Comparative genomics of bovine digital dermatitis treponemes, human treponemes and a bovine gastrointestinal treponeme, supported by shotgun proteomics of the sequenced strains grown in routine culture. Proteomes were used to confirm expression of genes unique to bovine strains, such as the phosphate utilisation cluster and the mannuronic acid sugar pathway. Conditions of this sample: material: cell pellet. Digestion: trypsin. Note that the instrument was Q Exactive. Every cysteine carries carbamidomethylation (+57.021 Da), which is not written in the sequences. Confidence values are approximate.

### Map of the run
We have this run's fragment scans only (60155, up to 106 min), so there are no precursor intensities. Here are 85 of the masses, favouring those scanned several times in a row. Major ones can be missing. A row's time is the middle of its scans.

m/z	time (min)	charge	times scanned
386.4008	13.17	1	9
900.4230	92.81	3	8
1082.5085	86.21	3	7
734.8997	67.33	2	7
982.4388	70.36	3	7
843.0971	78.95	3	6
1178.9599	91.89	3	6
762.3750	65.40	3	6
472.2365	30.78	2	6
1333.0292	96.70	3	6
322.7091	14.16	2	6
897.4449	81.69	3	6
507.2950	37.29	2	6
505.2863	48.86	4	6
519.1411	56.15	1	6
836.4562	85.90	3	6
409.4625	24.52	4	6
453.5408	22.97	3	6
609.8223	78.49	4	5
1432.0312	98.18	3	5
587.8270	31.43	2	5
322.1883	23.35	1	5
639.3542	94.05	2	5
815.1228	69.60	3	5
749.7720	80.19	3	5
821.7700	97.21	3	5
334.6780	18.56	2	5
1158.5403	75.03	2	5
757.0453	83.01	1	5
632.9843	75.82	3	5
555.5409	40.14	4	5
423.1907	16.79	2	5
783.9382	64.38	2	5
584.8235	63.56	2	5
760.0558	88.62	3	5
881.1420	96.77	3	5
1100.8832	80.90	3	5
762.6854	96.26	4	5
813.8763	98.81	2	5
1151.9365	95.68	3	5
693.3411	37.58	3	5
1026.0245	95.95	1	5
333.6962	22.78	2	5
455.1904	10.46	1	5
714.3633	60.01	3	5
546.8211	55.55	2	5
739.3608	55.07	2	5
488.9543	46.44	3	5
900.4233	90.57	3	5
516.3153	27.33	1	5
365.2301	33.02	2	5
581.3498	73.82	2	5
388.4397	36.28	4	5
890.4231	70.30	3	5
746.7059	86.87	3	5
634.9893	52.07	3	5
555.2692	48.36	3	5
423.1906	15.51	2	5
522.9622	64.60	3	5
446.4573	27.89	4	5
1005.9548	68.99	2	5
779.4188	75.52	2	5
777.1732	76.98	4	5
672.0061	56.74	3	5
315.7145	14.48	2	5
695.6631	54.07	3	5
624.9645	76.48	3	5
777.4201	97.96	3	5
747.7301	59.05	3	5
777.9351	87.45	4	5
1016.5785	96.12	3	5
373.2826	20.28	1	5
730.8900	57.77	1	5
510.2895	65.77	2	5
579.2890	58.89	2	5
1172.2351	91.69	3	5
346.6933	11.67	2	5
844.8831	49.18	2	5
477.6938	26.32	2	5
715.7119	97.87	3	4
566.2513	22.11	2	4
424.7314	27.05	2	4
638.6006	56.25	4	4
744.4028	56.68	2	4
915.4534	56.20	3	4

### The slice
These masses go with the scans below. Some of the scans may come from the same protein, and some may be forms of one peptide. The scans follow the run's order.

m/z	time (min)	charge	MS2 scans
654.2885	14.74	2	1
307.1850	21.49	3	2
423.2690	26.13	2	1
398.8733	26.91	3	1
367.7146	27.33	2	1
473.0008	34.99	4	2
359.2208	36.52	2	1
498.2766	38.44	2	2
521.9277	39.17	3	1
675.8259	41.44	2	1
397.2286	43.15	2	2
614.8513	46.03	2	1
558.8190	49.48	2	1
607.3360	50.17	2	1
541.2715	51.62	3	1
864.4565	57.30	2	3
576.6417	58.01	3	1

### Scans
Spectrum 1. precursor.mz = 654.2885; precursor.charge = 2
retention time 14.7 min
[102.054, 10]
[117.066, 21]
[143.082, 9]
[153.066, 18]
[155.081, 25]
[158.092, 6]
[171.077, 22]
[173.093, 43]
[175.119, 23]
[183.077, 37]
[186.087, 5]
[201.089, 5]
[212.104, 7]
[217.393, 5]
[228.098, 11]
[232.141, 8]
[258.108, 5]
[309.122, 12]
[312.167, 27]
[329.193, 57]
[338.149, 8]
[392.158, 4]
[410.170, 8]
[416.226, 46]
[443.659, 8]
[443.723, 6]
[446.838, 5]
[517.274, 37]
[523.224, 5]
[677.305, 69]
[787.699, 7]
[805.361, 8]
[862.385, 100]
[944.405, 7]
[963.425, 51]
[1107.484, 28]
Peptide matches: {"EAGSTGQCTSPGR": 0.99}
Protein: Large ribosomal subunit protein uL3 (rplC, A0A0B7H2S9, Treponema phagedenis)
Assigned peaks:
[102.054, 10] = a1
[117.066, 21] = ?
[143.082, 9] = ?
[153.066, 18] = ?
[155.081, 25] = int(PG)
[158.092, 6] = y1-NH3
[171.077, 22] = ?
[173.093, 43] = a2
[175.119, 23] = y1
[183.077, 37] = b2-H2O
[186.087, 5] = int(GQ)
[201.089, 5] = b2
[212.104, 7] = ?
[217.393, 5] = ?
[228.098, 11] = ?
[232.141, 8] = y2
[258.108, 5] = b3
[309.122, 12] = ?
[312.167, 27] = y3-NH3
[329.193, 57] = y3
[338.149, 8] = ?
[392.158, 4] = ?
[410.170, 8] = ?
[416.226, 46] = y4
[443.659, 8] = ?
[443.723, 6] = ?
[446.838, 5] = ?
[517.274, 37] = y5
[523.224, 5] = ?
[677.305, 69] = y6
[787.699, 7] = ?
[805.361, 8] = y7
[862.385, 100] = y8
[944.405, 7] = ?
[963.425, 51] = y9
[1107.484, 28] = y11

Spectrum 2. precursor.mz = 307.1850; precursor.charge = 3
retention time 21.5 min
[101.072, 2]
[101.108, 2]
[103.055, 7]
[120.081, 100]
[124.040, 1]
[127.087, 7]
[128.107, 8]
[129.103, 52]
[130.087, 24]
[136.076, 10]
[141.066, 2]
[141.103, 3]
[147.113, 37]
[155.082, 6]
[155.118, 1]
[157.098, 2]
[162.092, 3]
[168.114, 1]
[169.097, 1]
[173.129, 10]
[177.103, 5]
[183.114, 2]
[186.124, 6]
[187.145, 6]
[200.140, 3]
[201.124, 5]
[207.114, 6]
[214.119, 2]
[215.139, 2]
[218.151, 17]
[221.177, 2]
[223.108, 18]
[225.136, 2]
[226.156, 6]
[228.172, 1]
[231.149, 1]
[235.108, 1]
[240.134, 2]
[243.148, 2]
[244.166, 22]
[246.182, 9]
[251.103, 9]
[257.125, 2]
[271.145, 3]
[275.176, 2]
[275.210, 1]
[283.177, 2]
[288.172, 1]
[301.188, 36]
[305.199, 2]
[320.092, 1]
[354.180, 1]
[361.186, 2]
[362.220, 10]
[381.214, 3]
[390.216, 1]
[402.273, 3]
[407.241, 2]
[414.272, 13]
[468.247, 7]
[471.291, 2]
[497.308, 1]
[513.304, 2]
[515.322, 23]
Peptide matches: {"GKGFQGVVK": 0.99}
Protein: Large ribosomal subunit protein uL3 (rplC, A0A0B7H2S9, Treponema phagedenis)
Assigned peaks:
[101.072, 2] = immonium Q
[101.108, 2] = immonium K
[103.055, 7] = ?
[120.081, 100] = immonium F
[124.040, 1] = ?
[127.087, 7] = ?
[128.107, 8] = ?
[129.103, 52] = y1-H2O
[130.087, 24] = y1-NH3
[136.076, 10] = ?
[141.066, 2] = ?
[141.103, 3] = ?
[147.113, 37] = y1
[155.082, 6] = ?
[155.118, 1] = ?
[157.098, 2] = ?
[162.092, 3] = ?
[168.114, 1] = b2-H2O
[169.097, 1] = b2-NH3
[173.129, 10] = y3^2
[177.103, 5] = ?
[183.114, 2] = ?
[186.124, 6] = b2
[187.145, 6] = ?
[200.140, 3] = ?
[201.124, 5] = ?
[207.114, 6] = ?
[214.119, 2] = ?
[215.139, 2] = ?
[218.151, 17] = ?
[221.177, 2] = ?
[223.108, 18] = ?
[225.136, 2] = b3-H2O
[226.156, 6] = ?
[228.172, 1] = y2-H2O
[231.149, 1] = ?
[235.108, 1] = ?
[240.134, 2] = ?
[243.148, 2] = b3
[244.166, 22] = ?
[246.182, 9] = y2
[251.103, 9] = ?
[257.125, 2] = ?
[271.145, 3] = ?
[275.176, 2] = ?
[275.210, 1] = ?
[283.177, 2] = ?
[288.172, 1] = ?
[301.188, 36] = ?
[305.199, 2] = ?
[320.092, 1] = ?
[354.180, 1] = ?
[361.186, 2] = ?
[362.220, 10] = a4
[381.214, 3] = ?
[390.216, 1] = b4
[402.273, 3] = y4
[407.241, 2] = ?
[414.272, 13] = ?
[468.247, 7] = ?
[471.291, 2] = ?
[497.308, 1] = ?
[513.304, 2] = y5-NH3
[515.322, 23] = ?

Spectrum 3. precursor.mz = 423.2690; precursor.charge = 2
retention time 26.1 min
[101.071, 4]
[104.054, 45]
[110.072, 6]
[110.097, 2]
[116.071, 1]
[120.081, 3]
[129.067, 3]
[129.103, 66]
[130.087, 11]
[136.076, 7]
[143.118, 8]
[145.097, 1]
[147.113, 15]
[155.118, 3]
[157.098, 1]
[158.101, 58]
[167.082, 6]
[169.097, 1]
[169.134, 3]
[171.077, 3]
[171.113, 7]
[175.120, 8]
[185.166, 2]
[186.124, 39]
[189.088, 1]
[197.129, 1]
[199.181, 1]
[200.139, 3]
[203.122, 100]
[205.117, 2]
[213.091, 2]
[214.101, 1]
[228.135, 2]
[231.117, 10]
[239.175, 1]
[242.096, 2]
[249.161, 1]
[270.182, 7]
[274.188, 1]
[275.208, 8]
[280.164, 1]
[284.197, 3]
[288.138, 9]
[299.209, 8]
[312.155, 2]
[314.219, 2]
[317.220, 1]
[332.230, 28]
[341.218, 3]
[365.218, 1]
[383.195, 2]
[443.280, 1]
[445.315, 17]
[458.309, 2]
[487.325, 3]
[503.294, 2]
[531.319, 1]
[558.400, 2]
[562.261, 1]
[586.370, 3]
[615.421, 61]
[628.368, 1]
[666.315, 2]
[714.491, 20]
Peptide matches: {"MVGLIGKK": 0.99}
Protein: Large ribosomal subunit protein uL3 (rplC, A0A0B7H2S9, Treponema phagedenis)
Assigned peaks:
[101.071, 4] = ?
[104.054, 45] = immonium M
[110.072, 6] = ?
[110.097, 2] = ?
[116.071, 1] = ?
[120.081, 3] = ?
[129.067, 3] = ?
[129.103, 66] = y1-H2O
[130.087, 11] = y1-NH3
[136.076, 7] = ?
[143.118, 8] = int(GL-CO)
[145.097, 1] = ?
[147.113, 15] = y1
[155.118, 3] = ?
[157.098, 1] = int(VG)
[158.101, 58] = ?
[167.082, 6] = ?
[169.097, 1] = ?
[169.134, 3] = ?
[171.077, 3] = ?
[171.113, 7] = int(GL)
[175.120, 8] = ?
[185.166, 2] = ?
[186.124, 39] = int(GK)
[189.088, 1] = ?
[197.129, 1] = ?
[199.181, 1] = ?
[200.139, 3] = ?
[203.122, 100] = a2
[205.117, 2] = ?
[213.091, 2] = ?
[214.101, 1] = ?
[228.135, 2] = ?
[231.117, 10] = b2
[239.175, 1] = ?
[242.096, 2] = ?
[249.161, 1] = ?
[270.182, 7] = int(VGL)
[274.188, 1] = ?
[275.208, 8] = y2
[280.164, 1] = ?
[284.197, 3] = int(GLI)
[288.138, 9] = b3
[299.209, 8] = int(IGK)
[312.155, 2] = ?
[314.219, 2] = y3-H2O
[317.220, 1] = ?
[332.230, 28] = y3
[341.218, 3] = int(GLIG)
[365.218, 1] = ?
[383.195, 2] = ?
[443.280, 1] = ?
[445.315, 17] = y4
[458.309, 2] = ?
[487.325, 3] = ?
[503.294, 2] = ?
[531.319, 1] = ?
[558.400, 2] = y5
[562.261, 1] = ?
[586.370, 3] = ?
[615.421, 61] = y6
[628.368, 1] = ?
[666.315, 2] = ?
[714.491, 20] = y7

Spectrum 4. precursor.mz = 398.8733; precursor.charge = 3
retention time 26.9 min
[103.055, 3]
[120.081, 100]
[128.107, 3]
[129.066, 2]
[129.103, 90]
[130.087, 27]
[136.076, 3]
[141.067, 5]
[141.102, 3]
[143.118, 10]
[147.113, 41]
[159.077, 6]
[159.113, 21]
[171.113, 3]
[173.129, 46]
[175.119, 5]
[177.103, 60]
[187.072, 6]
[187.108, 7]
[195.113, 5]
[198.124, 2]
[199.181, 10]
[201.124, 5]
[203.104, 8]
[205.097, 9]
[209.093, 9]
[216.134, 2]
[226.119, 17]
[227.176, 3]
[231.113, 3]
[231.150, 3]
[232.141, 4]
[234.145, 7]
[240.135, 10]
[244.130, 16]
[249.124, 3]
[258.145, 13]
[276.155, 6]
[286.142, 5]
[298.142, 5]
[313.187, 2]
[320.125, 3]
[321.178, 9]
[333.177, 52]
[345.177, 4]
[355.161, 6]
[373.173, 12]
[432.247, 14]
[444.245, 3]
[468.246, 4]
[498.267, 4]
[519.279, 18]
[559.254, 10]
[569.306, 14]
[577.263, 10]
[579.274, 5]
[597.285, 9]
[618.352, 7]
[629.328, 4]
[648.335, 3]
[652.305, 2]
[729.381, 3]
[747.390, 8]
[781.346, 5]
Peptide matches: {"GFDKEVSVGEK": 0.99}
Protein: Large ribosomal subunit protein uL3 (rplC, A0A0B7H2S9, Treponema phagedenis)
Assigned peaks:
[103.055, 3] = ?
[120.081, 100] = immonium F
[128.107, 3] = ?
[129.066, 2] = ?
[129.103, 90] = y1-H2O
[130.087, 27] = y1-NH3
[136.076, 3] = ?
[141.067, 5] = ?
[141.102, 3] = ?
[143.118, 10] = ?
[147.113, 41] = y1
[159.077, 6] = int(GE-CO)
[159.113, 21] = int(VS-CO)
[171.113, 3] = ?
[173.129, 46] = ?
[175.119, 5] = ?
[177.103, 60] = a2
[187.072, 6] = int(GE)
[187.108, 7] = int(VS)
[195.113, 5] = ?
[198.124, 2] = ?
[199.181, 10] = ?
[201.124, 5] = ?
[203.104, 8] = ?
[205.097, 9] = b2
[209.093, 9] = ?
[216.134, 2] = int(DK-CO)
[226.119, 17] = ?
[227.176, 3] = ?
[231.113, 3] = ?
[231.150, 3] = ?
[232.141, 4] = ?
[234.145, 7] = ?
[240.135, 10] = ?
[244.130, 16] = int(DK)
[249.124, 3] = ?
[258.145, 13] = y2-H2O
[276.155, 6] = y2
[286.142, 5] = int(VGE)
[298.142, 5] = ?
[313.187, 2] = ?
[320.125, 3] = b3
[321.178, 9] = ?
[333.177, 52] = y3
[345.177, 4] = ?
[355.161, 6] = int(DKE-H2O)
[373.173, 12] = int(DKE)
[432.247, 14] = y4
[444.245, 3] = int(KEVS)
[468.246, 4] = ?
[498.267, 4] = ?
[519.279, 18] = y5
[559.254, 10] = b5-H2O
[569.306, 14] = ?
[577.263, 10] = b5
[579.274, 5] = ?
[597.285, 9] = ?
[618.352, 7] = y6
[629.328, 4] = ?
[648.335, 3] = ?
[652.305, 2] = ?
[729.381, 3] = y7-H2O
[747.390, 8] = y7
[781.346, 5] = ?

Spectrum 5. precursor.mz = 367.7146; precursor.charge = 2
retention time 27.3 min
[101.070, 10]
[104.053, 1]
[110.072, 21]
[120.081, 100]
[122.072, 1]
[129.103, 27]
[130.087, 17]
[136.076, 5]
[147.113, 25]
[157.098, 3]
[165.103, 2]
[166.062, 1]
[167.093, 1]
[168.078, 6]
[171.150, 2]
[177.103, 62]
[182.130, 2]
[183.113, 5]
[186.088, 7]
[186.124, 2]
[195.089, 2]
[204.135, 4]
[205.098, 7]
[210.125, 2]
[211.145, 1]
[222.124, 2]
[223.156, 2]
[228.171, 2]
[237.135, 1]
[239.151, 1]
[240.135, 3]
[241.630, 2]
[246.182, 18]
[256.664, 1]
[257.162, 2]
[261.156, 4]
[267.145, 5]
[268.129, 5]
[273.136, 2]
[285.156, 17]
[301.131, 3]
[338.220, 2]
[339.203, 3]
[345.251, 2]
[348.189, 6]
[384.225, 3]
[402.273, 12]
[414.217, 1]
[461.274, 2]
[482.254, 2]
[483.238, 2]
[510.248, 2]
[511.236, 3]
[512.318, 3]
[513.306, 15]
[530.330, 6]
Against scan 2, the neutral mass is about 185.12 Da lighter. Recurring here: scan 2's y1, y2 and y4. Moved by the same mass: that scan's b4 to 205.10 (b2 here).
Peptide matches: {"GFQGVVK": 0.99}
Protein: Large ribosomal subunit protein uL3 (rplC, A0A0B7H2S9, Treponema phagedenis)
Assigned peaks:
[101.070, 10] = immonium Q
[104.053, 1] = ?
[110.072, 21] = ?
[120.081, 100] = immonium F
[122.072, 1] = ?
[129.103, 27] = y1-H2O
[130.087, 17] = y1-NH3
[136.076, 5] = ?
[147.113, 25] = y1
[157.098, 3] = int(GV)
[165.103, 2] = ?
[166.062, 1] = ?
[167.093, 1] = ?
[168.078, 6] = ?
[171.150, 2] = ?
[177.103, 62] = a2
[182.130, 2] = ?
[183.113, 5] = ?
[186.088, 7] = int(QG)
[186.124, 2] = ?
[195.089, 2] = ?
[204.135, 4] = ?
[205.098, 7] = b2
[210.125, 2] = ?
[211.145, 1] = ?
[222.124, 2] = ?
[223.156, 2] = ?
[228.171, 2] = y2-H2O
[237.135, 1] = ?
[239.151, 1] = ?
[240.135, 3] = ?
[241.630, 2] = ?
[246.182, 18] = y2
[256.664, 1] = ?
[257.162, 2] = ?
[261.156, 4] = ?
[267.145, 5] = ?
[268.129, 5] = ?
[273.136, 2] = ?
[285.156, 17] = int(QGV)
[301.131, 3] = ?
[338.220, 2] = ?
[339.203, 3] = y6^2
[345.251, 2] = y3
[348.189, 6] = ?
[384.225, 3] = int(QGVV)
[402.273, 12] = y4
[414.217, 1] = ?
[461.274, 2] = ?
[482.254, 2] = ?
[483.238, 2] = ?
[510.248, 2] = ?
[511.236, 3] = ?
[512.318, 3] = ?
[513.306, 15] = y5-NH3
[530.330, 6] = y5

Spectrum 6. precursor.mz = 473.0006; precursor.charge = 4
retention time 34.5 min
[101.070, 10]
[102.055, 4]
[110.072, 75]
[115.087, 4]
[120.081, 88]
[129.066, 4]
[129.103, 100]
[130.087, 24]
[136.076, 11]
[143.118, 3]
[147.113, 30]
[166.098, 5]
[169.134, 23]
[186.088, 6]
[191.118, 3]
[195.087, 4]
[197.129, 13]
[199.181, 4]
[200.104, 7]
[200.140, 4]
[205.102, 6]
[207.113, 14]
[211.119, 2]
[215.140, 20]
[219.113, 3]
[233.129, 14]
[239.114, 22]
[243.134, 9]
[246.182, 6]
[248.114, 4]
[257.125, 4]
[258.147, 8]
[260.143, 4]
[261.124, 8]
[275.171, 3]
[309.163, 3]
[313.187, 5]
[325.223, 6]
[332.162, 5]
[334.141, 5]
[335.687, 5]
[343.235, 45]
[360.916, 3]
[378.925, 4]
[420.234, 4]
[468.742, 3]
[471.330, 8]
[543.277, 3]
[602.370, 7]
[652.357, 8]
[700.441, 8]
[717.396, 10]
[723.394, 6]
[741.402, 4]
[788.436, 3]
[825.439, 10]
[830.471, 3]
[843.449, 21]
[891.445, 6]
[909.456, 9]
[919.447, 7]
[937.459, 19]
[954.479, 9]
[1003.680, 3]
Peptide matches: {"HTAKPYAGQFADMKPVK": 0.99}
Protein: Large ribosomal subunit protein uL3 (rplC, A0A0B7H2S9, Treponema phagedenis)
Assigned peaks:
[101.070, 10] = immonium Q
[102.055, 4] = ?
[110.072, 75] = immonium H
[115.087, 4] = ?
[120.081, 88] = immonium F
[129.066, 4] = int(AG)
[129.103, 100] = y1-H2O
[130.087, 24] = y1-NH3
[136.076, 11] = immonium Y
[143.118, 3] = ?
[147.113, 30] = y1
[166.098, 5] = ?
[169.134, 23] = int(PV-CO)
[186.088, 6] = int(GQ)
[191.118, 3] = int(FA-CO)
[195.087, 4] = ?
[197.129, 13] = int(PV)
[199.181, 4] = ?
[200.104, 7] = ?
[200.140, 4] = int(AK)
[205.102, 6] = ?
[207.113, 14] = ?
[211.119, 2] = a2
[215.140, 20] = ?
[219.113, 3] = int(FA)
[233.129, 14] = int(PY-CO)
[239.114, 22] = b2
[243.134, 9] = ?
[246.182, 6] = y2
[248.114, 4] = ?
[257.125, 4] = int(AGQ)
[258.147, 8] = ?
[260.143, 4] = int(MK)
[261.124, 8] = int(PY)
[275.171, 3] = ?
[309.163, 3] = ?
[313.187, 5] = ?
[325.223, 6] = y3-H2O
[332.162, 5] = int(PYA)
[334.141, 5] = int(FAD)
[335.687, 5] = ?
[343.235, 45] = y3
[360.916, 3] = ?
[378.925, 4] = ?
[420.234, 4] = b4-H2O
[468.742, 3] = parent-NH3^4
[471.330, 8] = y4
[543.277, 3] = ?
[602.370, 7] = y5
[652.357, 8] = ?
[700.441, 8] = ?
[717.396, 10] = y6
[723.394, 6] = ?
[741.402, 4] = ?
[788.436, 3] = y7
[825.439, 10] = ?
[830.471, 3] = ?
[843.449, 21] = ?
[891.445, 6] = ?
[909.456, 9] = ?
[919.447, 7] = ?
[937.459, 19] = b9-NH3
[954.479, 9] = b9
[1003.680, 3] = ?

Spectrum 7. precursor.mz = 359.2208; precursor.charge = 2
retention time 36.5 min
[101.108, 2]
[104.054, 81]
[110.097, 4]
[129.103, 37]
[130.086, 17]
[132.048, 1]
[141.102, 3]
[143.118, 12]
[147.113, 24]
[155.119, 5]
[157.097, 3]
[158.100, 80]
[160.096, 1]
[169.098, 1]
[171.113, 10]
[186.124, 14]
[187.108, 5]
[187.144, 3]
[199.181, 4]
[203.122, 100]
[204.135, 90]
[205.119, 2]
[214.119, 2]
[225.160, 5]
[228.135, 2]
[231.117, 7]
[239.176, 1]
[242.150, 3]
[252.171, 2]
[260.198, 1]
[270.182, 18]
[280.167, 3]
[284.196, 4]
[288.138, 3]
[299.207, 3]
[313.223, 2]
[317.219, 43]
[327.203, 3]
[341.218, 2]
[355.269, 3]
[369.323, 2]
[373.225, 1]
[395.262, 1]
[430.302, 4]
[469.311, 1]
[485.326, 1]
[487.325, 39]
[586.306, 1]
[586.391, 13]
Against scan 3, this peptide measures about 128.10 Da lighter. Shared peaks include that scan's b2, b3 and y1. Shifted by that mass: that scan's y3 to 204.14 (y2 here), y4 to 317.22 (y3 here), y5 to 430.30 (y4 here), y6 to 487.33 (y5 here), y7 to 586.39 (y6 here).
Peptide matches: {"MVGLIGK": 0.99}
Protein: Large ribosomal subunit protein uL3 (rplC, A0A0B7H2S9, Treponema phagedenis)
Assigned peaks:
[101.108, 2] = immonium K
[104.054, 81] = immonium M
[110.097, 4] = ?
[129.103, 37] = y1-H2O
[130.086, 17] = y1-NH3
[132.048, 1] = ?
[141.102, 3] = ?
[143.118, 12] = int(GL-CO)
[147.113, 24] = y1
[155.119, 5] = ?
[157.097, 3] = int(VG)
[158.100, 80] = ?
[160.096, 1] = ?
[169.098, 1] = ?
[171.113, 10] = int(GL)
[186.124, 14] = y2-H2O
[187.108, 5] = y2-NH3
[187.144, 3] = ?
[199.181, 4] = ?
[203.122, 100] = a2
[204.135, 90] = y2
[205.119, 2] = ?
[214.119, 2] = ?
[225.160, 5] = ?
[228.135, 2] = ?
[231.117, 7] = b2
[239.176, 1] = ?
[242.150, 3] = ?
[252.171, 2] = ?
[260.198, 1] = ?
[270.182, 18] = int(VGL)
[280.167, 3] = ?
[284.196, 4] = int(GLI)
[288.138, 3] = b3
[299.207, 3] = y3-H2O
[313.223, 2] = ?
[317.219, 43] = y3
[327.203, 3] = ?
[341.218, 2] = int(GLIG)
[355.269, 3] = ?
[369.323, 2] = ?
[373.225, 1] = ?
[395.262, 1] = ?
[430.302, 4] = y4
[469.311, 1] = ?
[485.326, 1] = ?
[487.325, 39] = y5
[586.306, 1] = ?
[586.391, 13] = y6

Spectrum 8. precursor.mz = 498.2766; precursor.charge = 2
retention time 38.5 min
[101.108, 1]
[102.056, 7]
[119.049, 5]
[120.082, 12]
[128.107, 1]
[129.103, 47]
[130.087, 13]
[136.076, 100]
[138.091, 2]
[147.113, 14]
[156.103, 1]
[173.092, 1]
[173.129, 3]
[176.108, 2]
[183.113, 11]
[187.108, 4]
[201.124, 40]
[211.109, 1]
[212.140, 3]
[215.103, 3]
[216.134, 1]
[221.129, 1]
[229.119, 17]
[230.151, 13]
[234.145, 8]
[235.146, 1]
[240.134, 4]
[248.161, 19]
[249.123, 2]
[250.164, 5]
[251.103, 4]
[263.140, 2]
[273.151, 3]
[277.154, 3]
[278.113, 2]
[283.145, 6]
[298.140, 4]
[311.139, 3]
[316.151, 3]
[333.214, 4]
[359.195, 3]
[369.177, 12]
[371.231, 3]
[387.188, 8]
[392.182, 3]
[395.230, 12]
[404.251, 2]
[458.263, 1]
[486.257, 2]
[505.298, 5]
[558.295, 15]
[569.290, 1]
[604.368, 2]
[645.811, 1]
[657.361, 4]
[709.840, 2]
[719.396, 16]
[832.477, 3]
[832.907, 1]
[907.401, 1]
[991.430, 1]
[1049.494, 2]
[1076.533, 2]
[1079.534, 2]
Peptide matches: {"YLDVTAVSK": 0.99}
Protein: Large ribosomal subunit protein uL3 (rplC, A0A0B7H2S9, Treponema phagedenis)
Assigned peaks:
[101.108, 1] = immonium K
[102.056, 7] = ?
[119.049, 5] = ?
[120.082, 12] = ?
[128.107, 1] = ?
[129.103, 47] = y1-H2O
[130.087, 13] = y1-NH3
[136.076, 100] = immonium Y
[138.091, 2] = ?
[147.113, 14] = y1
[156.103, 1] = ?
[173.092, 1] = ?
[173.129, 3] = ?
[176.108, 2] = ?
[183.113, 11] = ?
[187.108, 4] = ?
[201.124, 40] = ?
[211.109, 1] = ?
[212.140, 3] = ?
[215.103, 3] = ?
[216.134, 1] = y2-H2O
[221.129, 1] = ?
[229.119, 17] = ?
[230.151, 13] = ?
[234.145, 8] = y2
[235.146, 1] = ?
[240.134, 4] = ?
[248.161, 19] = ?
[249.123, 2] = ?
[250.164, 5] = ?
[251.103, 4] = ?
[263.140, 2] = ?
[273.151, 3] = ?
[277.154, 3] = b2
[278.113, 2] = ?
[283.145, 6] = ?
[298.140, 4] = int(DVT-H2O)
[311.139, 3] = ?
[316.151, 3] = int(DVT)
[333.214, 4] = y3
[359.195, 3] = int(TAVS)
[369.177, 12] = ?
[371.231, 3] = int(VTAV)
[387.188, 8] = int(DVTA)
[392.182, 3] = b3
[395.230, 12] = ?
[404.251, 2] = y4
[458.263, 1] = ?
[486.257, 2] = ?
[505.298, 5] = y5
[558.295, 15] = ?
[569.290, 1] = ?
[604.368, 2] = y6
[645.811, 1] = ?
[657.361, 4] = ?
[709.840, 2] = ?
[719.396, 16] = y7
[832.477, 3] = y8
[832.907, 1] = ?
[907.401, 1] = ?
[991.430, 1] = ?
[1049.494, 2] = ?
[1076.533, 2] = ?
[1079.534, 2] = ?
Probable second peptide in the scan: VEVTKEEKDYNVYFTK (4+, m/z 498.76): 229.12 is b2 | 248.16 is y2 | 395.23 is y3 | 558.30 is y4 | 657.36 is y5 | 1049.49 is y8

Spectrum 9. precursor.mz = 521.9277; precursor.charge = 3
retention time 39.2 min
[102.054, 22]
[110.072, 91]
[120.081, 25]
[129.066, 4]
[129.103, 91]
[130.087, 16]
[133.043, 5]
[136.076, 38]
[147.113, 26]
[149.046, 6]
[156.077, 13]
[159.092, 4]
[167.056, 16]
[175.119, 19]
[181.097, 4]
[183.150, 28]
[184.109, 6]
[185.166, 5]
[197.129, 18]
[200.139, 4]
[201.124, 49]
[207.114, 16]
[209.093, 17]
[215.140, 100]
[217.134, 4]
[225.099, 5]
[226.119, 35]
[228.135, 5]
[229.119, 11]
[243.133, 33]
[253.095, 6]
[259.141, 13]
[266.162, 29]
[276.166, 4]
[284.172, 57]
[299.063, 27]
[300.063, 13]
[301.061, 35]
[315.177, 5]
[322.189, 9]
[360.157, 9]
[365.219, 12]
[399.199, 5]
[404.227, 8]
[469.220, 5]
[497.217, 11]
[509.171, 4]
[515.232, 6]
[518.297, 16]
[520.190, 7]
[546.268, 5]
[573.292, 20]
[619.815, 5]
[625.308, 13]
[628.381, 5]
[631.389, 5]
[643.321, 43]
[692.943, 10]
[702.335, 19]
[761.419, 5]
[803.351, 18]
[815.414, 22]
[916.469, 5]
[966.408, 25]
Peptide matches: {"LELNKYCPFDHK": 0.99}
Protein: Large ribosomal subunit protein bL33 (rpmG, A0A0B7GYU0, Treponema phagedenis)
Assigned peaks:
[102.054, 22] = immonium E
[110.072, 91] = immonium H
[120.081, 25] = immonium F
[129.066, 4] = ?
[129.103, 91] = y1-H2O
[130.087, 16] = y1-NH3
[133.043, 5] = immonium C(cam)
[136.076, 38] = immonium Y
[147.113, 26] = y1
[149.046, 6] = ?
[156.077, 13] = ?
[159.092, 4] = ?
[167.056, 16] = ?
[175.119, 19] = ?
[181.097, 4] = ?
[183.150, 28] = ?
[184.109, 6] = ?
[185.166, 5] = ?
[197.129, 18] = ?
[200.139, 4] = int(LN-CO)
[201.124, 49] = ?
[207.114, 16] = ?
[209.093, 17] = ?
[215.140, 100] = a2
[217.134, 4] = ?
[225.099, 5] = int(DH-CO)
[226.119, 35] = ?
[228.135, 5] = int(LN)
[229.119, 11] = ?
[243.133, 33] = b2
[253.095, 6] = int(DH)
[259.141, 13] = ?
[266.162, 29] = y2-H2O
[276.166, 4] = ?
[284.172, 57] = y2
[299.063, 27] = ?
[300.063, 13] = ?
[301.061, 35] = ?
[315.177, 5] = ?
[322.189, 9] = ?
[360.157, 9] = int(PFD)
[365.219, 12] = ?
[399.199, 5] = y3
[404.227, 8] = ?
[469.220, 5] = ?
[497.217, 11] = int(PFDH)
[509.171, 4] = ?
[515.232, 6] = ?
[518.297, 16] = ?
[520.190, 7] = int(CPFD)
[546.268, 5] = y4
[573.292, 20] = ?
[619.815, 5] = ?
[625.308, 13] = y5-H2O
[628.381, 5] = ?
[631.389, 5] = ?
[643.321, 43] = y5
[692.943, 10] = ?
[702.335, 19] = ?
[761.419, 5] = b6
[803.351, 18] = y6
[815.414, 22] = ?
[916.469, 5] = ?
[966.408, 25] = y7

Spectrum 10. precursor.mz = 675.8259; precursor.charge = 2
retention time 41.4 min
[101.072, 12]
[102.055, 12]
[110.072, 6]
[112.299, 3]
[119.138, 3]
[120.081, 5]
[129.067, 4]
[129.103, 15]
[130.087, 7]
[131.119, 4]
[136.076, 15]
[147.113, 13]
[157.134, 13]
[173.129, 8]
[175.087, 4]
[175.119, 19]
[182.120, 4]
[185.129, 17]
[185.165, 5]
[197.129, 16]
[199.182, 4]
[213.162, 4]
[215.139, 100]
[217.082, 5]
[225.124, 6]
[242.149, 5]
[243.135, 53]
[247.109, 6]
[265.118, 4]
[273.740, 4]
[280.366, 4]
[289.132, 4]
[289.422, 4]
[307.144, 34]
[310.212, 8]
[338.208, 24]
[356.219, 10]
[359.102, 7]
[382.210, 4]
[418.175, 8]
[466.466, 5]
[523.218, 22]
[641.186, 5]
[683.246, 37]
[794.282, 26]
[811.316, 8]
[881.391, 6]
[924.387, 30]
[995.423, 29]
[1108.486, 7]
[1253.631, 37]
Peptide matches: {"ELIALQCSECK": 0.99}
Protein: Large ribosomal subunit protein bL33 (rpmG, A0A0B7GYU0, Treponema phagedenis)
Assigned peaks:
[101.072, 12] = immonium Q
[102.055, 12] = a1
[110.072, 6] = ?
[112.299, 3] = ?
[119.138, 3] = ?
[120.081, 5] = ?
[129.067, 4] = ?
[129.103, 15] = y1-H2O
[130.087, 7] = y1-NH3
[131.119, 4] = ?
[136.076, 15] = ?
[147.113, 13] = y1
[157.134, 13] = int(IA-CO)
[173.129, 8] = ?
[175.087, 4] = ?
[175.119, 19] = ?
[182.120, 4] = ?
[185.129, 17] = int(IA)
[185.165, 5] = ?
[197.129, 16] = ?
[199.182, 4] = ?
[213.162, 4] = ?
[215.139, 100] = a2
[217.082, 5] = int(SE)
[225.124, 6] = b2-H2O
[242.149, 5] = int(LQ)
[243.135, 53] = b2
[247.109, 6] = ?
[265.118, 4] = ?
[273.740, 4] = ?
[280.366, 4] = ?
[289.132, 4] = y2-H2O
[289.422, 4] = ?
[307.144, 34] = y2
[310.212, 8] = ?
[338.208, 24] = b3-H2O
[356.219, 10] = b3
[359.102, 7] = ?
[382.210, 4] = ?
[418.175, 8] = y3-H2O
[466.466, 5] = ?
[523.218, 22] = y4
[641.186, 5] = ?
[683.246, 37] = y5
[794.282, 26] = y6-NH3
[811.316, 8] = y6
[881.391, 6] = ?
[924.387, 30] = y7
[995.423, 29] = y8
[1108.486, 7] = ?
[1253.631, 37] = ?

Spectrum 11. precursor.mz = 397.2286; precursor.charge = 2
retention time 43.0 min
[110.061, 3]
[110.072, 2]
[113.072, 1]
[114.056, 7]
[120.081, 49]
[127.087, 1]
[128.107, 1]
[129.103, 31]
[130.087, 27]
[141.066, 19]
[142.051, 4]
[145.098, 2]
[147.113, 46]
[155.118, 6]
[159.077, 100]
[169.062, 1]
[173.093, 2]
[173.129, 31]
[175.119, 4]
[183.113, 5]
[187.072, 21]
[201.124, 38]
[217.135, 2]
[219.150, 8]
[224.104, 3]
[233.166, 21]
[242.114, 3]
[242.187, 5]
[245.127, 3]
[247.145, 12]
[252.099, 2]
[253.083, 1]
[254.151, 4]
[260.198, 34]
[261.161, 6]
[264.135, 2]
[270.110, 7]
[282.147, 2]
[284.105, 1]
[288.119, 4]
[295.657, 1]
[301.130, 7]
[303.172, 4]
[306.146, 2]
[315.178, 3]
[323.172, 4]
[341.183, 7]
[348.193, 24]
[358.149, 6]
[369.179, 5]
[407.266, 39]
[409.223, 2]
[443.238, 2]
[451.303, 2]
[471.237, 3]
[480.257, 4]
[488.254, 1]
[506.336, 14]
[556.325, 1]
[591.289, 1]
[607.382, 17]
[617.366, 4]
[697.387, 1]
Peptide matches: {"DATVFLK": 0.99}
Protein: Large ribosomal subunit protein uL3 (rplC, A0A0B7H2S9, Treponema phagedenis)
Assigned peaks:
[110.061, 3] = ?
[110.072, 2] = ?
[113.072, 1] = ?
[114.056, 7] = ?
[120.081, 49] = immonium F
[127.087, 1] = ?
[128.107, 1] = ?
[129.103, 31] = y1-H2O
[130.087, 27] = y1-NH3
[141.066, 19] = ?
[142.051, 4] = ?
[145.098, 2] = int(AT-CO)
[147.113, 46] = y1
[155.118, 6] = ?
[159.077, 100] = a2
[169.062, 1] = b2-H2O
[173.093, 2] = int(AT)
[173.129, 31] = int(TV-CO)
[175.119, 4] = ?
[183.113, 5] = int(TV-H2O)
[187.072, 21] = b2
[201.124, 38] = int(TV)
[217.135, 2] = ?
[219.150, 8] = int(VF-CO)
[224.104, 3] = ?
[233.166, 21] = int(FL-CO)
[242.114, 3] = ?
[242.187, 5] = y2-H2O
[245.127, 3] = ?
[247.145, 12] = int(VF)
[252.099, 2] = ?
[253.083, 1] = ?
[254.151, 4] = ?
[260.198, 34] = y2
[261.161, 6] = int(FL)
[264.135, 2] = ?
[270.110, 7] = b3-H2O
[282.147, 2] = ?
[284.105, 1] = ?
[288.119, 4] = b3
[295.657, 1] = ?
[301.130, 7] = ?
[303.172, 4] = ?
[306.146, 2] = ?
[315.178, 3] = ?
[323.172, 4] = ?
[341.183, 7] = ?
[348.193, 24] = int(TVF)
[358.149, 6] = ?
[369.179, 5] = b4-H2O
[407.266, 39] = y3
[409.223, 2] = ?
[443.238, 2] = ?
[451.303, 2] = ?
[471.237, 3] = ?
[480.257, 4] = ?
[488.254, 1] = ?
[506.336, 14] = y4
[556.325, 1] = ?
[591.289, 1] = ?
[607.382, 17] = y5
[617.366, 4] = ?
[697.387, 1] = ?

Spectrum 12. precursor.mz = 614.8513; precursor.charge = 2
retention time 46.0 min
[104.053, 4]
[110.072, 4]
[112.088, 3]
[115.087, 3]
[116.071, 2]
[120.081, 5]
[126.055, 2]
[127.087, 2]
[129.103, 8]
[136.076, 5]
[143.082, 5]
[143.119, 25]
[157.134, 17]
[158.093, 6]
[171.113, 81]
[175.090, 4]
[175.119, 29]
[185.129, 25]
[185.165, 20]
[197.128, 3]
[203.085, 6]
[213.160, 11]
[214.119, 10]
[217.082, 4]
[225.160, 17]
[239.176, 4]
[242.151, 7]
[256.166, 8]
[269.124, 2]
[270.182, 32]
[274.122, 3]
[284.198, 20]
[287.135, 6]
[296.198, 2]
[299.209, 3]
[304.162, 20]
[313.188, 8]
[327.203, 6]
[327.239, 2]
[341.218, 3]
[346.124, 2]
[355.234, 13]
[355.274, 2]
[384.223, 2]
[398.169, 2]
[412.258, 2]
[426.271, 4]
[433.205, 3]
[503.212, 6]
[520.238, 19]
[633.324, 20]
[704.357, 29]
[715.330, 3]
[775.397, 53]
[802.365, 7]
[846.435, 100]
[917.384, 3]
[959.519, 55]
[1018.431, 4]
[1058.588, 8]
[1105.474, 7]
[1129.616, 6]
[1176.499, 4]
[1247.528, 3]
Peptide matches: {"VAVIAAAISEER": 0.99}
Protein: Sodium pump decarboxylase, gamma subunit (HMPREF9195_01428, A0AA87NQB4, Treponema medium)
Assigned peaks:
[104.053, 4] = ?
[110.072, 4] = ?
[112.088, 3] = immonium R-NH3
[115.087, 3] = int(AA-CO)
[116.071, 2] = ?
[120.081, 5] = ?
[126.055, 2] = ?
[127.087, 2] = ?
[129.103, 8] = ?
[136.076, 5] = ?
[143.082, 5] = int(AA)
[143.119, 25] = a2
[157.134, 17] = int(IA-CO)
[158.093, 6] = y1-NH3
[171.113, 81] = b2
[175.090, 4] = ?
[175.119, 29] = y1
[185.129, 25] = int(IA)
[185.165, 20] = int(VI-CO)
[197.128, 3] = ?
[203.085, 6] = ?
[213.160, 11] = int(VI)
[214.119, 10] = int(AAA)
[217.082, 4] = int(SE)
[225.160, 17] = ?
[239.176, 4] = ?
[242.151, 7] = ?
[256.166, 8] = int(IAA)
[269.124, 2] = ?
[270.182, 32] = b3
[274.122, 3] = ?
[284.198, 20] = int(AVI)
[287.135, 6] = y2-NH3
[296.198, 2] = ?
[299.209, 3] = ?
[304.162, 20] = y2
[313.188, 8] = ?
[327.203, 6] = int(IAAA)
[327.239, 2] = ?
[341.218, 3] = ?
[346.124, 2] = int(SEE)
[355.234, 13] = int(AVIA)
[355.274, 2] = ?
[384.223, 2] = ?
[398.169, 2] = ?
[412.258, 2] = ?
[426.271, 4] = ?
[433.205, 3] = y3
[503.212, 6] = y4-NH3
[520.238, 19] = y4
[633.324, 20] = y5
[704.357, 29] = y6
[715.330, 3] = ?
[775.397, 53] = y7
[802.365, 7] = ?
[846.435, 100] = y8
[917.384, 3] = ?
[959.519, 55] = y9
[1018.431, 4] = ?
[1058.588, 8] = y10
[1105.474, 7] = ?
[1129.616, 6] = y11
[1176.499, 4] = ?
[1247.528, 3] = ?

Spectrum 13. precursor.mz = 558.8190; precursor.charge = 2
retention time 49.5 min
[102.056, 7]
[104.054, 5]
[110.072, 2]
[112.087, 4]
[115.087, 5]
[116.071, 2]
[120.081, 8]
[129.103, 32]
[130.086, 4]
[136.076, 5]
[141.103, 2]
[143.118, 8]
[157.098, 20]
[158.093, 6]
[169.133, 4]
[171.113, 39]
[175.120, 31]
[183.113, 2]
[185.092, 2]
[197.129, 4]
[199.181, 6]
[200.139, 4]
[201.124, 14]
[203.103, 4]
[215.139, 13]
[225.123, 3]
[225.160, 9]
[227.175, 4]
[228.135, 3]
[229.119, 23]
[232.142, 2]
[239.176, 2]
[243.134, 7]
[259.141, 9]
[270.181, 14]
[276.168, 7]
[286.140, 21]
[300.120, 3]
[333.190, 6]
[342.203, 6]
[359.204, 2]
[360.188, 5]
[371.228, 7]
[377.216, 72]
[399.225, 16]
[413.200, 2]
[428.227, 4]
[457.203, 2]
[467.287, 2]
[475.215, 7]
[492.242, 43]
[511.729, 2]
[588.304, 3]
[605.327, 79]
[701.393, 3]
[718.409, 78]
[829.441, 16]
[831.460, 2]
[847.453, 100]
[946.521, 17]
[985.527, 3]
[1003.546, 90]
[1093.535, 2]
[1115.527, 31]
Peptide matches: {"IGVEILDTTR": 0.99}
Protein: Large ribosomal subunit protein uL3 (rplC, A0A0B7H2S9, Treponema phagedenis)
Assigned peaks:
[102.056, 7] = immonium E
[104.054, 5] = ?
[110.072, 2] = ?
[112.087, 4] = immonium R-NH3
[115.087, 5] = ?
[116.071, 2] = ?
[120.081, 8] = ?
[129.103, 32] = int(GV-CO)
[130.086, 4] = ?
[136.076, 5] = ?
[141.103, 2] = ?
[143.118, 8] = a2
[157.098, 20] = int(GV)
[158.093, 6] = y1-NH3
[169.133, 4] = ?
[171.113, 39] = b2
[175.120, 31] = y1
[183.113, 2] = ?
[185.092, 2] = int(TT-H2O)
[197.129, 4] = ?
[199.181, 6] = int(IL-CO)
[200.139, 4] = ?
[201.124, 14] = int(VE-CO)
[203.103, 4] = int(TT)
[215.139, 13] = int(EI-CO)
[225.123, 3] = int(EI-H2O)
[225.160, 9] = ?
[227.175, 4] = int(IL)
[228.135, 3] = ?
[229.119, 23] = int(VE)
[232.142, 2] = ?
[239.176, 2] = ?
[243.134, 7] = int(EI)
[259.141, 9] = y2-NH3
[270.181, 14] = b3
[276.168, 7] = y2
[286.140, 21] = int(GVE)
[300.120, 3] = ?
[333.190, 6] = ?
[342.203, 6] = int(VEI)
[359.204, 2] = y3-H2O
[360.188, 5] = y3-NH3
[371.228, 7] = a4
[377.216, 72] = y3
[399.225, 16] = b4
[413.200, 2] = ?
[428.227, 4] = ?
[457.203, 2] = ?
[467.287, 2] = ?
[475.215, 7] = y4-NH3
[492.242, 43] = y4
[511.729, 2] = ?
[588.304, 3] = y5-NH3
[605.327, 79] = y5
[701.393, 3] = ?
[718.409, 78] = y6
[829.441, 16] = y7-H2O
[831.460, 2] = ?
[847.453, 100] = y7
[946.521, 17] = y8
[985.527, 3] = y9-H2O
[1003.546, 90] = y9
[1093.535, 2] = ?
[1115.527, 31] = ?

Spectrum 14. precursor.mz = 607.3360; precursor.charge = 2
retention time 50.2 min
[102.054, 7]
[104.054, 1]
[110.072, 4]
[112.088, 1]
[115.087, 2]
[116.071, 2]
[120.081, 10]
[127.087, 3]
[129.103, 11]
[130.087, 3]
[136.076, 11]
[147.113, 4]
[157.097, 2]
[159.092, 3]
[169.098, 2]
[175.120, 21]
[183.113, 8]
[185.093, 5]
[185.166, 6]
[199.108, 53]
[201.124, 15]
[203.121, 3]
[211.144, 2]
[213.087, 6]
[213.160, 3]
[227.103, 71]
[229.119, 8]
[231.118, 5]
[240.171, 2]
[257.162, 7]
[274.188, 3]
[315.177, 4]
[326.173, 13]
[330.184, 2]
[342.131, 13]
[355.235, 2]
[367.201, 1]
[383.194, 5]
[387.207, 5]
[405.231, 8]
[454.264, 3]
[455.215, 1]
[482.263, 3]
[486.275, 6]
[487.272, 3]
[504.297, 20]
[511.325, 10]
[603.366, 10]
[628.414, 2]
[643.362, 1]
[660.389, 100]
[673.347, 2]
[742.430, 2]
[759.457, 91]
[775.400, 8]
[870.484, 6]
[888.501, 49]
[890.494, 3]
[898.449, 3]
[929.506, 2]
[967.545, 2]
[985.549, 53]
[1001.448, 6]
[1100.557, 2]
Peptide matches: {"IDPEVGVVMVR": 0.99}
Protein: Large ribosomal subunit protein uL3 (rplC, A0A0B7H2S9, Treponema phagedenis)
Assigned peaks:
[102.054, 7] = immonium E
[104.054, 1] = immonium M
[110.072, 4] = ?
[112.088, 1] = immonium R-NH3
[115.087, 2] = ?
[116.071, 2] = ?
[120.081, 10] = ?
[127.087, 3] = ?
[129.103, 11] = int(VG-CO)
[130.087, 3] = ?
[136.076, 11] = ?
[147.113, 4] = ?
[157.097, 2] = int(VG)
[159.092, 3] = ?
[169.098, 2] = ?
[175.120, 21] = y1
[183.113, 8] = ?
[185.093, 5] = int(DP-CO)
[185.166, 6] = ?
[199.108, 53] = int(PE-CO)
[201.124, 15] = a2
[203.121, 3] = int(VM-CO)
[211.144, 2] = ?
[213.087, 6] = int(DP)
[213.160, 3] = ?
[227.103, 71] = int(PE)
[229.119, 8] = b2
[231.118, 5] = int(VM)
[240.171, 2] = ?
[257.162, 7] = y2-NH3
[274.188, 3] = y2
[315.177, 4] = ?
[326.173, 13] = b3
[330.184, 2] = int(VVM)
[342.131, 13] = int(DPE)
[355.235, 2] = int(VGVV)
[367.201, 1] = ?
[383.194, 5] = int(PEVG)
[387.207, 5] = int(GVVM)
[405.231, 8] = y3
[454.264, 3] = ?
[455.215, 1] = b4
[482.263, 3] = int(PEVGV)
[486.275, 6] = ?
[487.272, 3] = y4-NH3
[504.297, 20] = y4
[511.325, 10] = ?
[603.366, 10] = y5
[628.414, 2] = ?
[643.362, 1] = y6-NH3
[660.389, 100] = y6
[673.347, 2] = ?
[742.430, 2] = y7-NH3
[759.457, 91] = y7
[775.400, 8] = ?
[870.484, 6] = y8-H2O
[888.501, 49] = y8
[890.494, 3] = ?
[898.449, 3] = ?
[929.506, 2] = ?
[967.545, 2] = y9-H2O
[985.549, 53] = y9
[1001.448, 6] = ?
[1100.557, 2] = ?

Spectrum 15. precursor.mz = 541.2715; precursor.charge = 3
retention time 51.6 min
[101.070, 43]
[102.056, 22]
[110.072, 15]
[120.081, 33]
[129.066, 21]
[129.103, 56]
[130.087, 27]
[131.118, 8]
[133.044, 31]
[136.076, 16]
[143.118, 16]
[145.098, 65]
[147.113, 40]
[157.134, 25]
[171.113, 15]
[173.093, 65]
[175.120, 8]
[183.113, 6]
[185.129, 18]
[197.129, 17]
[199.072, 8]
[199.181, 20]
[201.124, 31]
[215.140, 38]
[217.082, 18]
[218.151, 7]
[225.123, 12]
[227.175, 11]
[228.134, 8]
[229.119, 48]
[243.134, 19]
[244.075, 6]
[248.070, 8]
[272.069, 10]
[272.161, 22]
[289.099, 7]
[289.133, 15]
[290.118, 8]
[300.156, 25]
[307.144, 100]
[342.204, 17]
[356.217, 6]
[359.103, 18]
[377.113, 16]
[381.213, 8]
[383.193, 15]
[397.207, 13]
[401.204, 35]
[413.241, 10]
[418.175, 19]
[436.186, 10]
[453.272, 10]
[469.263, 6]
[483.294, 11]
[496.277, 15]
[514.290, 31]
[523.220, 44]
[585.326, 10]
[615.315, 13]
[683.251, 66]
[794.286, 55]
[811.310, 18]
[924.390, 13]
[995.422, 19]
Against scan 10, the neutral mass is about 271.16 Da heavier. The peaks in common include scan 10's y1, y2, y4, y5, y6, y7 and y8. Moved by the same mass: that scan's b2 to 514.29 (b5 here).
Peptide matches: {"TAVELIALQCSECK": 0.99}
Protein: Large ribosomal subunit protein bL33 (rpmG, A0A0B7GYU0, Treponema phagedenis)
Assigned peaks:
[101.070, 43] = immonium Q
[102.056, 22] = immonium E
[110.072, 15] = ?
[120.081, 33] = ?
[129.066, 21] = ?
[129.103, 56] = y1-H2O
[130.087, 27] = y1-NH3
[131.118, 8] = ?
[133.044, 31] = immonium C(cam)
[136.076, 16] = ?
[143.118, 16] = int(AV-CO)
[145.098, 65] = a2
[147.113, 40] = y1
[157.134, 25] = int(IA-CO)
[171.113, 15] = int(AV)
[173.093, 65] = b2
[175.120, 8] = ?
[183.113, 6] = ?
[185.129, 18] = int(IA)
[197.129, 17] = ?
[199.072, 8] = int(SE-H2O)
[199.181, 20] = int(LI-CO)
[201.124, 31] = int(VE-CO)
[215.140, 38] = int(EL-CO)
[217.082, 18] = int(SE)
[218.151, 7] = ?
[225.123, 12] = int(EL-H2O)
[227.175, 11] = int(LI)
[228.134, 8] = ?
[229.119, 48] = int(VE)
[243.134, 19] = int(EL)
[244.075, 6] = ?
[248.070, 8] = int(CS)
[272.069, 10] = ?
[272.161, 22] = b3
[289.099, 7] = int(QC)
[289.133, 15] = y2-H2O
[290.118, 8] = y2-NH3
[300.156, 25] = int(AVE)
[307.144, 100] = y2
[342.204, 17] = int(VEL)
[356.217, 6] = int(ELI)
[359.103, 18] = int(CSE-H2O)
[377.113, 16] = int(CSE)
[381.213, 8] = ?
[383.193, 15] = b4-H2O
[397.207, 13] = ?
[401.204, 35] = b4
[413.241, 10] = int(AVEL)
[418.175, 19] = y3-H2O
[436.186, 10] = y3
[453.272, 10] = ?
[469.263, 6] = ?
[483.294, 11] = ?
[496.277, 15] = b5-H2O
[514.290, 31] = b5
[523.220, 44] = y4
[585.326, 10] = ?
[615.315, 13] = ?
[683.251, 66] = y5
[794.286, 55] = y6-NH3
[811.310, 18] = y6
[924.390, 13] = y7
[995.422, 19] = y8

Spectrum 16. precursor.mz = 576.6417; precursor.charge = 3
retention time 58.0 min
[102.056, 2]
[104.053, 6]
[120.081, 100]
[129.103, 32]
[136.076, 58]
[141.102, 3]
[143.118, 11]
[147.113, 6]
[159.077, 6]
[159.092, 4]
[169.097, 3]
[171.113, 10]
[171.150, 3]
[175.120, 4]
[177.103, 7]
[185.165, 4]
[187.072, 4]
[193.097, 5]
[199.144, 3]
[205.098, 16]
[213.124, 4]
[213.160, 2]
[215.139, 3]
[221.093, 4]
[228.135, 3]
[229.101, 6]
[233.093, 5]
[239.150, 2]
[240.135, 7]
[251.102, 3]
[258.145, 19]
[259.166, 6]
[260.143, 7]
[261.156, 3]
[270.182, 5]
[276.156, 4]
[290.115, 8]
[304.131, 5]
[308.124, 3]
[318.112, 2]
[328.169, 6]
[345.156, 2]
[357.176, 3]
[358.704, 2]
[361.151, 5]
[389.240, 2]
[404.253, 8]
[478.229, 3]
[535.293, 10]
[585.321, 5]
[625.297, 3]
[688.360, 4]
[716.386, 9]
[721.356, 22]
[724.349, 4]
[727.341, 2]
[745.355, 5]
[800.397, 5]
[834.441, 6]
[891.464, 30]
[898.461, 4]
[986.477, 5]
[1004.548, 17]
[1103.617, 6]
Peptide matches: {"FGYSAVVLGLGEMKEK": 0.99}
Protein: Large ribosomal subunit protein uL3 (rplC, A0A0B7H2S9, Treponema phagedenis)
Assigned peaks:
[102.056, 2] = immonium E
[104.053, 6] = immonium M
[120.081, 100] = immonium F
[129.103, 32] = y1-H2O
[136.076, 58] = immonium Y
[141.102, 3] = ?
[143.118, 11] = int(AV-CO)
[147.113, 6] = y1
[159.077, 6] = int(SA)
[159.092, 4] = ?
[169.097, 3] = ?
[171.113, 10] = int(AV)
[171.150, 3] = int(VV-CO)
[175.120, 4] = ?
[177.103, 7] = a2
[185.165, 4] = int(VL-CO)
[187.072, 4] = int(GE)
[193.097, 5] = int(GY-CO)
[199.144, 3] = int(VV)
[205.098, 16] = b2
[213.124, 4] = ?
[213.160, 2] = int(VL)
[215.139, 3] = ?
[221.093, 4] = int(GY)
[228.135, 3] = int(GLG)
[229.101, 6] = ?
[233.093, 5] = int(YS-H2O)
[239.150, 2] = ?
[240.135, 7] = ?
[251.102, 3] = int(YS)
[258.145, 19] = y2-H2O
[259.166, 6] = ?
[260.143, 7] = int(MK)
[261.156, 3] = ?
[270.182, 5] = int(AVV)
[276.156, 4] = y2
[290.115, 8] = int(GYS-H2O)
[304.131, 5] = ?
[308.124, 3] = int(GYS)
[318.112, 2] = int(GEM)
[328.169, 6] = ?
[345.156, 2] = ?
[357.176, 3] = int(GLGE)
[358.704, 2] = ?
[361.151, 5] = ?
[389.240, 2] = ?
[404.253, 8] = y3
[478.229, 3] = ?
[535.293, 10] = y4
[585.321, 5] = ?
[625.297, 3] = b6
[688.360, 4] = ?
[716.386, 9] = ?
[721.356, 22] = y6
[724.349, 4] = ?
[727.341, 2] = ?
[745.355, 5] = ?
[800.397, 5] = ?
[834.441, 6] = y7
[891.464, 30] = y8
[898.461, 4] = ?
[986.477, 5] = ?
[1004.548, 17] = y9
[1103.617, 6] = y10

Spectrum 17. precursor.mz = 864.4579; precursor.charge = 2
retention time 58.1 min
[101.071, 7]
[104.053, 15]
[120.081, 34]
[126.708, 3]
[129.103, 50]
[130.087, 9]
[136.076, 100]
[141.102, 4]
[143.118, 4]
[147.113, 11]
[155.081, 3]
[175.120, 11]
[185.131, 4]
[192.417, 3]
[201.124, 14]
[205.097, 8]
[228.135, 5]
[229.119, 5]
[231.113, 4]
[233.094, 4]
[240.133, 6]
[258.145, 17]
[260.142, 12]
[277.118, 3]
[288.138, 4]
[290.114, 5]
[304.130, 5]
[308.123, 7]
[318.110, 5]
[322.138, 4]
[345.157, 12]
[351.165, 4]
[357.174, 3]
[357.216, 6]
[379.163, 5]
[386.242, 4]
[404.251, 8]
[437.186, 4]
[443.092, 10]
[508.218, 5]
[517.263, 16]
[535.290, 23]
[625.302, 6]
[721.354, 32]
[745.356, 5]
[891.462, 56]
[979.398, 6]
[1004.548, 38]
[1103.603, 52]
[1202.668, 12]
The same neutral mass as scan 16, in a different charge state and at about the same time. Recurring here: that scan's b6, y1, y3, y4, y6, y8, y9 and y10.
Peptide matches: {"FGYSAVVLGLGEMKEK": 0.99}
Protein: Large ribosomal subunit protein uL3 (rplC, A0A0B7H2S9, Treponema phagedenis)
Assigned peaks:
[101.071, 7] = ?
[104.053, 15] = immonium M
[120.081, 34] = immonium F
[126.708, 3] = ?
[129.103, 50] = y1-H2O
[130.087, 9] = y1-NH3
[136.076, 100] = immonium Y
[141.102, 4] = ?
[143.118, 4] = ?
[147.113, 11] = y1
[155.081, 3] = ?
[175.120, 11] = ?
[185.131, 4] = ?
[192.417, 3] = ?
[201.124, 14] = ?
[205.097, 8] = b2
[228.135, 5] = int(GLG)
[229.119, 5] = ?
[231.113, 4] = ?
[233.094, 4] = ?
[240.133, 6] = ?
[258.145, 17] = y2-H2O
[260.142, 12] = int(MK)
[277.118, 3] = ?
[288.138, 4] = ?
[290.114, 5] = int(GYS-H2O)
[304.130, 5] = int(YSA-H2O)
[308.123, 7] = int(GYS)
[318.110, 5] = int(GEM)
[322.138, 4] = int(YSA)
[345.157, 12] = ?
[351.165, 4] = ?
[357.174, 3] = int(GLGE)
[357.216, 6] = int(SAVV)
[379.163, 5] = int(GYSA)
[386.242, 4] = y3-H2O
[404.251, 8] = y3
[437.186, 4] = b4-H2O
[443.092, 10] = ?
[508.218, 5] = b5-H2O
[517.263, 16] = ?
[535.290, 23] = y4
[625.302, 6] = b6
[721.354, 32] = y6
[745.356, 5] = ?
[891.462, 56] = y8
[979.398, 6] = ?
[1004.548, 38] = y9
[1103.603, 52] = y10
[1202.668, 12] = y11

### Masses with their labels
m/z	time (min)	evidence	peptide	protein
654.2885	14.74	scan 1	EAGSTGQCTSPGR	rplC
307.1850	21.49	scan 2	GKGFQGVVK	rplC
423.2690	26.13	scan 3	MVGLIGKK	rplC
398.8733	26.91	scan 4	GFDKEVSVGEK	rplC
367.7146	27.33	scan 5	GFQGVVK	rplC
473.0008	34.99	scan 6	HTAKPYAGQFADMKPVK	rplC
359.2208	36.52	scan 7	MVGLIGK	rplC
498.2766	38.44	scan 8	YLDVTAVSK	rplC
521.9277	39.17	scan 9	LELNKYCPFDHK	rpmG
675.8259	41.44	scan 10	ELIALQCSECK	rpmG
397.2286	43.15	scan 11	DATVFLK	rplC
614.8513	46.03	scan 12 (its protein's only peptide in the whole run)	VAVIAAAISEER	Sodium pump decarboxylase, gamma subunit (A0AA87NQB4) (rests on one peptide)
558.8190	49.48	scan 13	IGVEILDTTR	rplC
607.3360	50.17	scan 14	IDPEVGVVMVR	rplC
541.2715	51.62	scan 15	TAVELIALQCSECK	rpmG
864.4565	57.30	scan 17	FGYSAVVLGLGEMKEK	rplC
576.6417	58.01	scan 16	FGYSAVVLGLGEMKEK	rplC

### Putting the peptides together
- Scans 1, 2, 3, 4, 5, 6, 7, 8, 11, 13, 14, 16 and 17: 12 peptides of Large ribosomal subunit protein uL3 (rplC, A0A0B7H2S9, Treponema phagedenis). These scans cover residues 1-8, 43-75, 82-120, 138-150, 176-186 and 194-200 of its 207 residues.
- Scans 9, 10 and 15: 3 peptides of Large ribosomal subunit protein bL33 (rpmG, A0A0B7GYU0, Treponema phagedenis). These scans cover residues 5-18 and 35-46 of its 56 residues.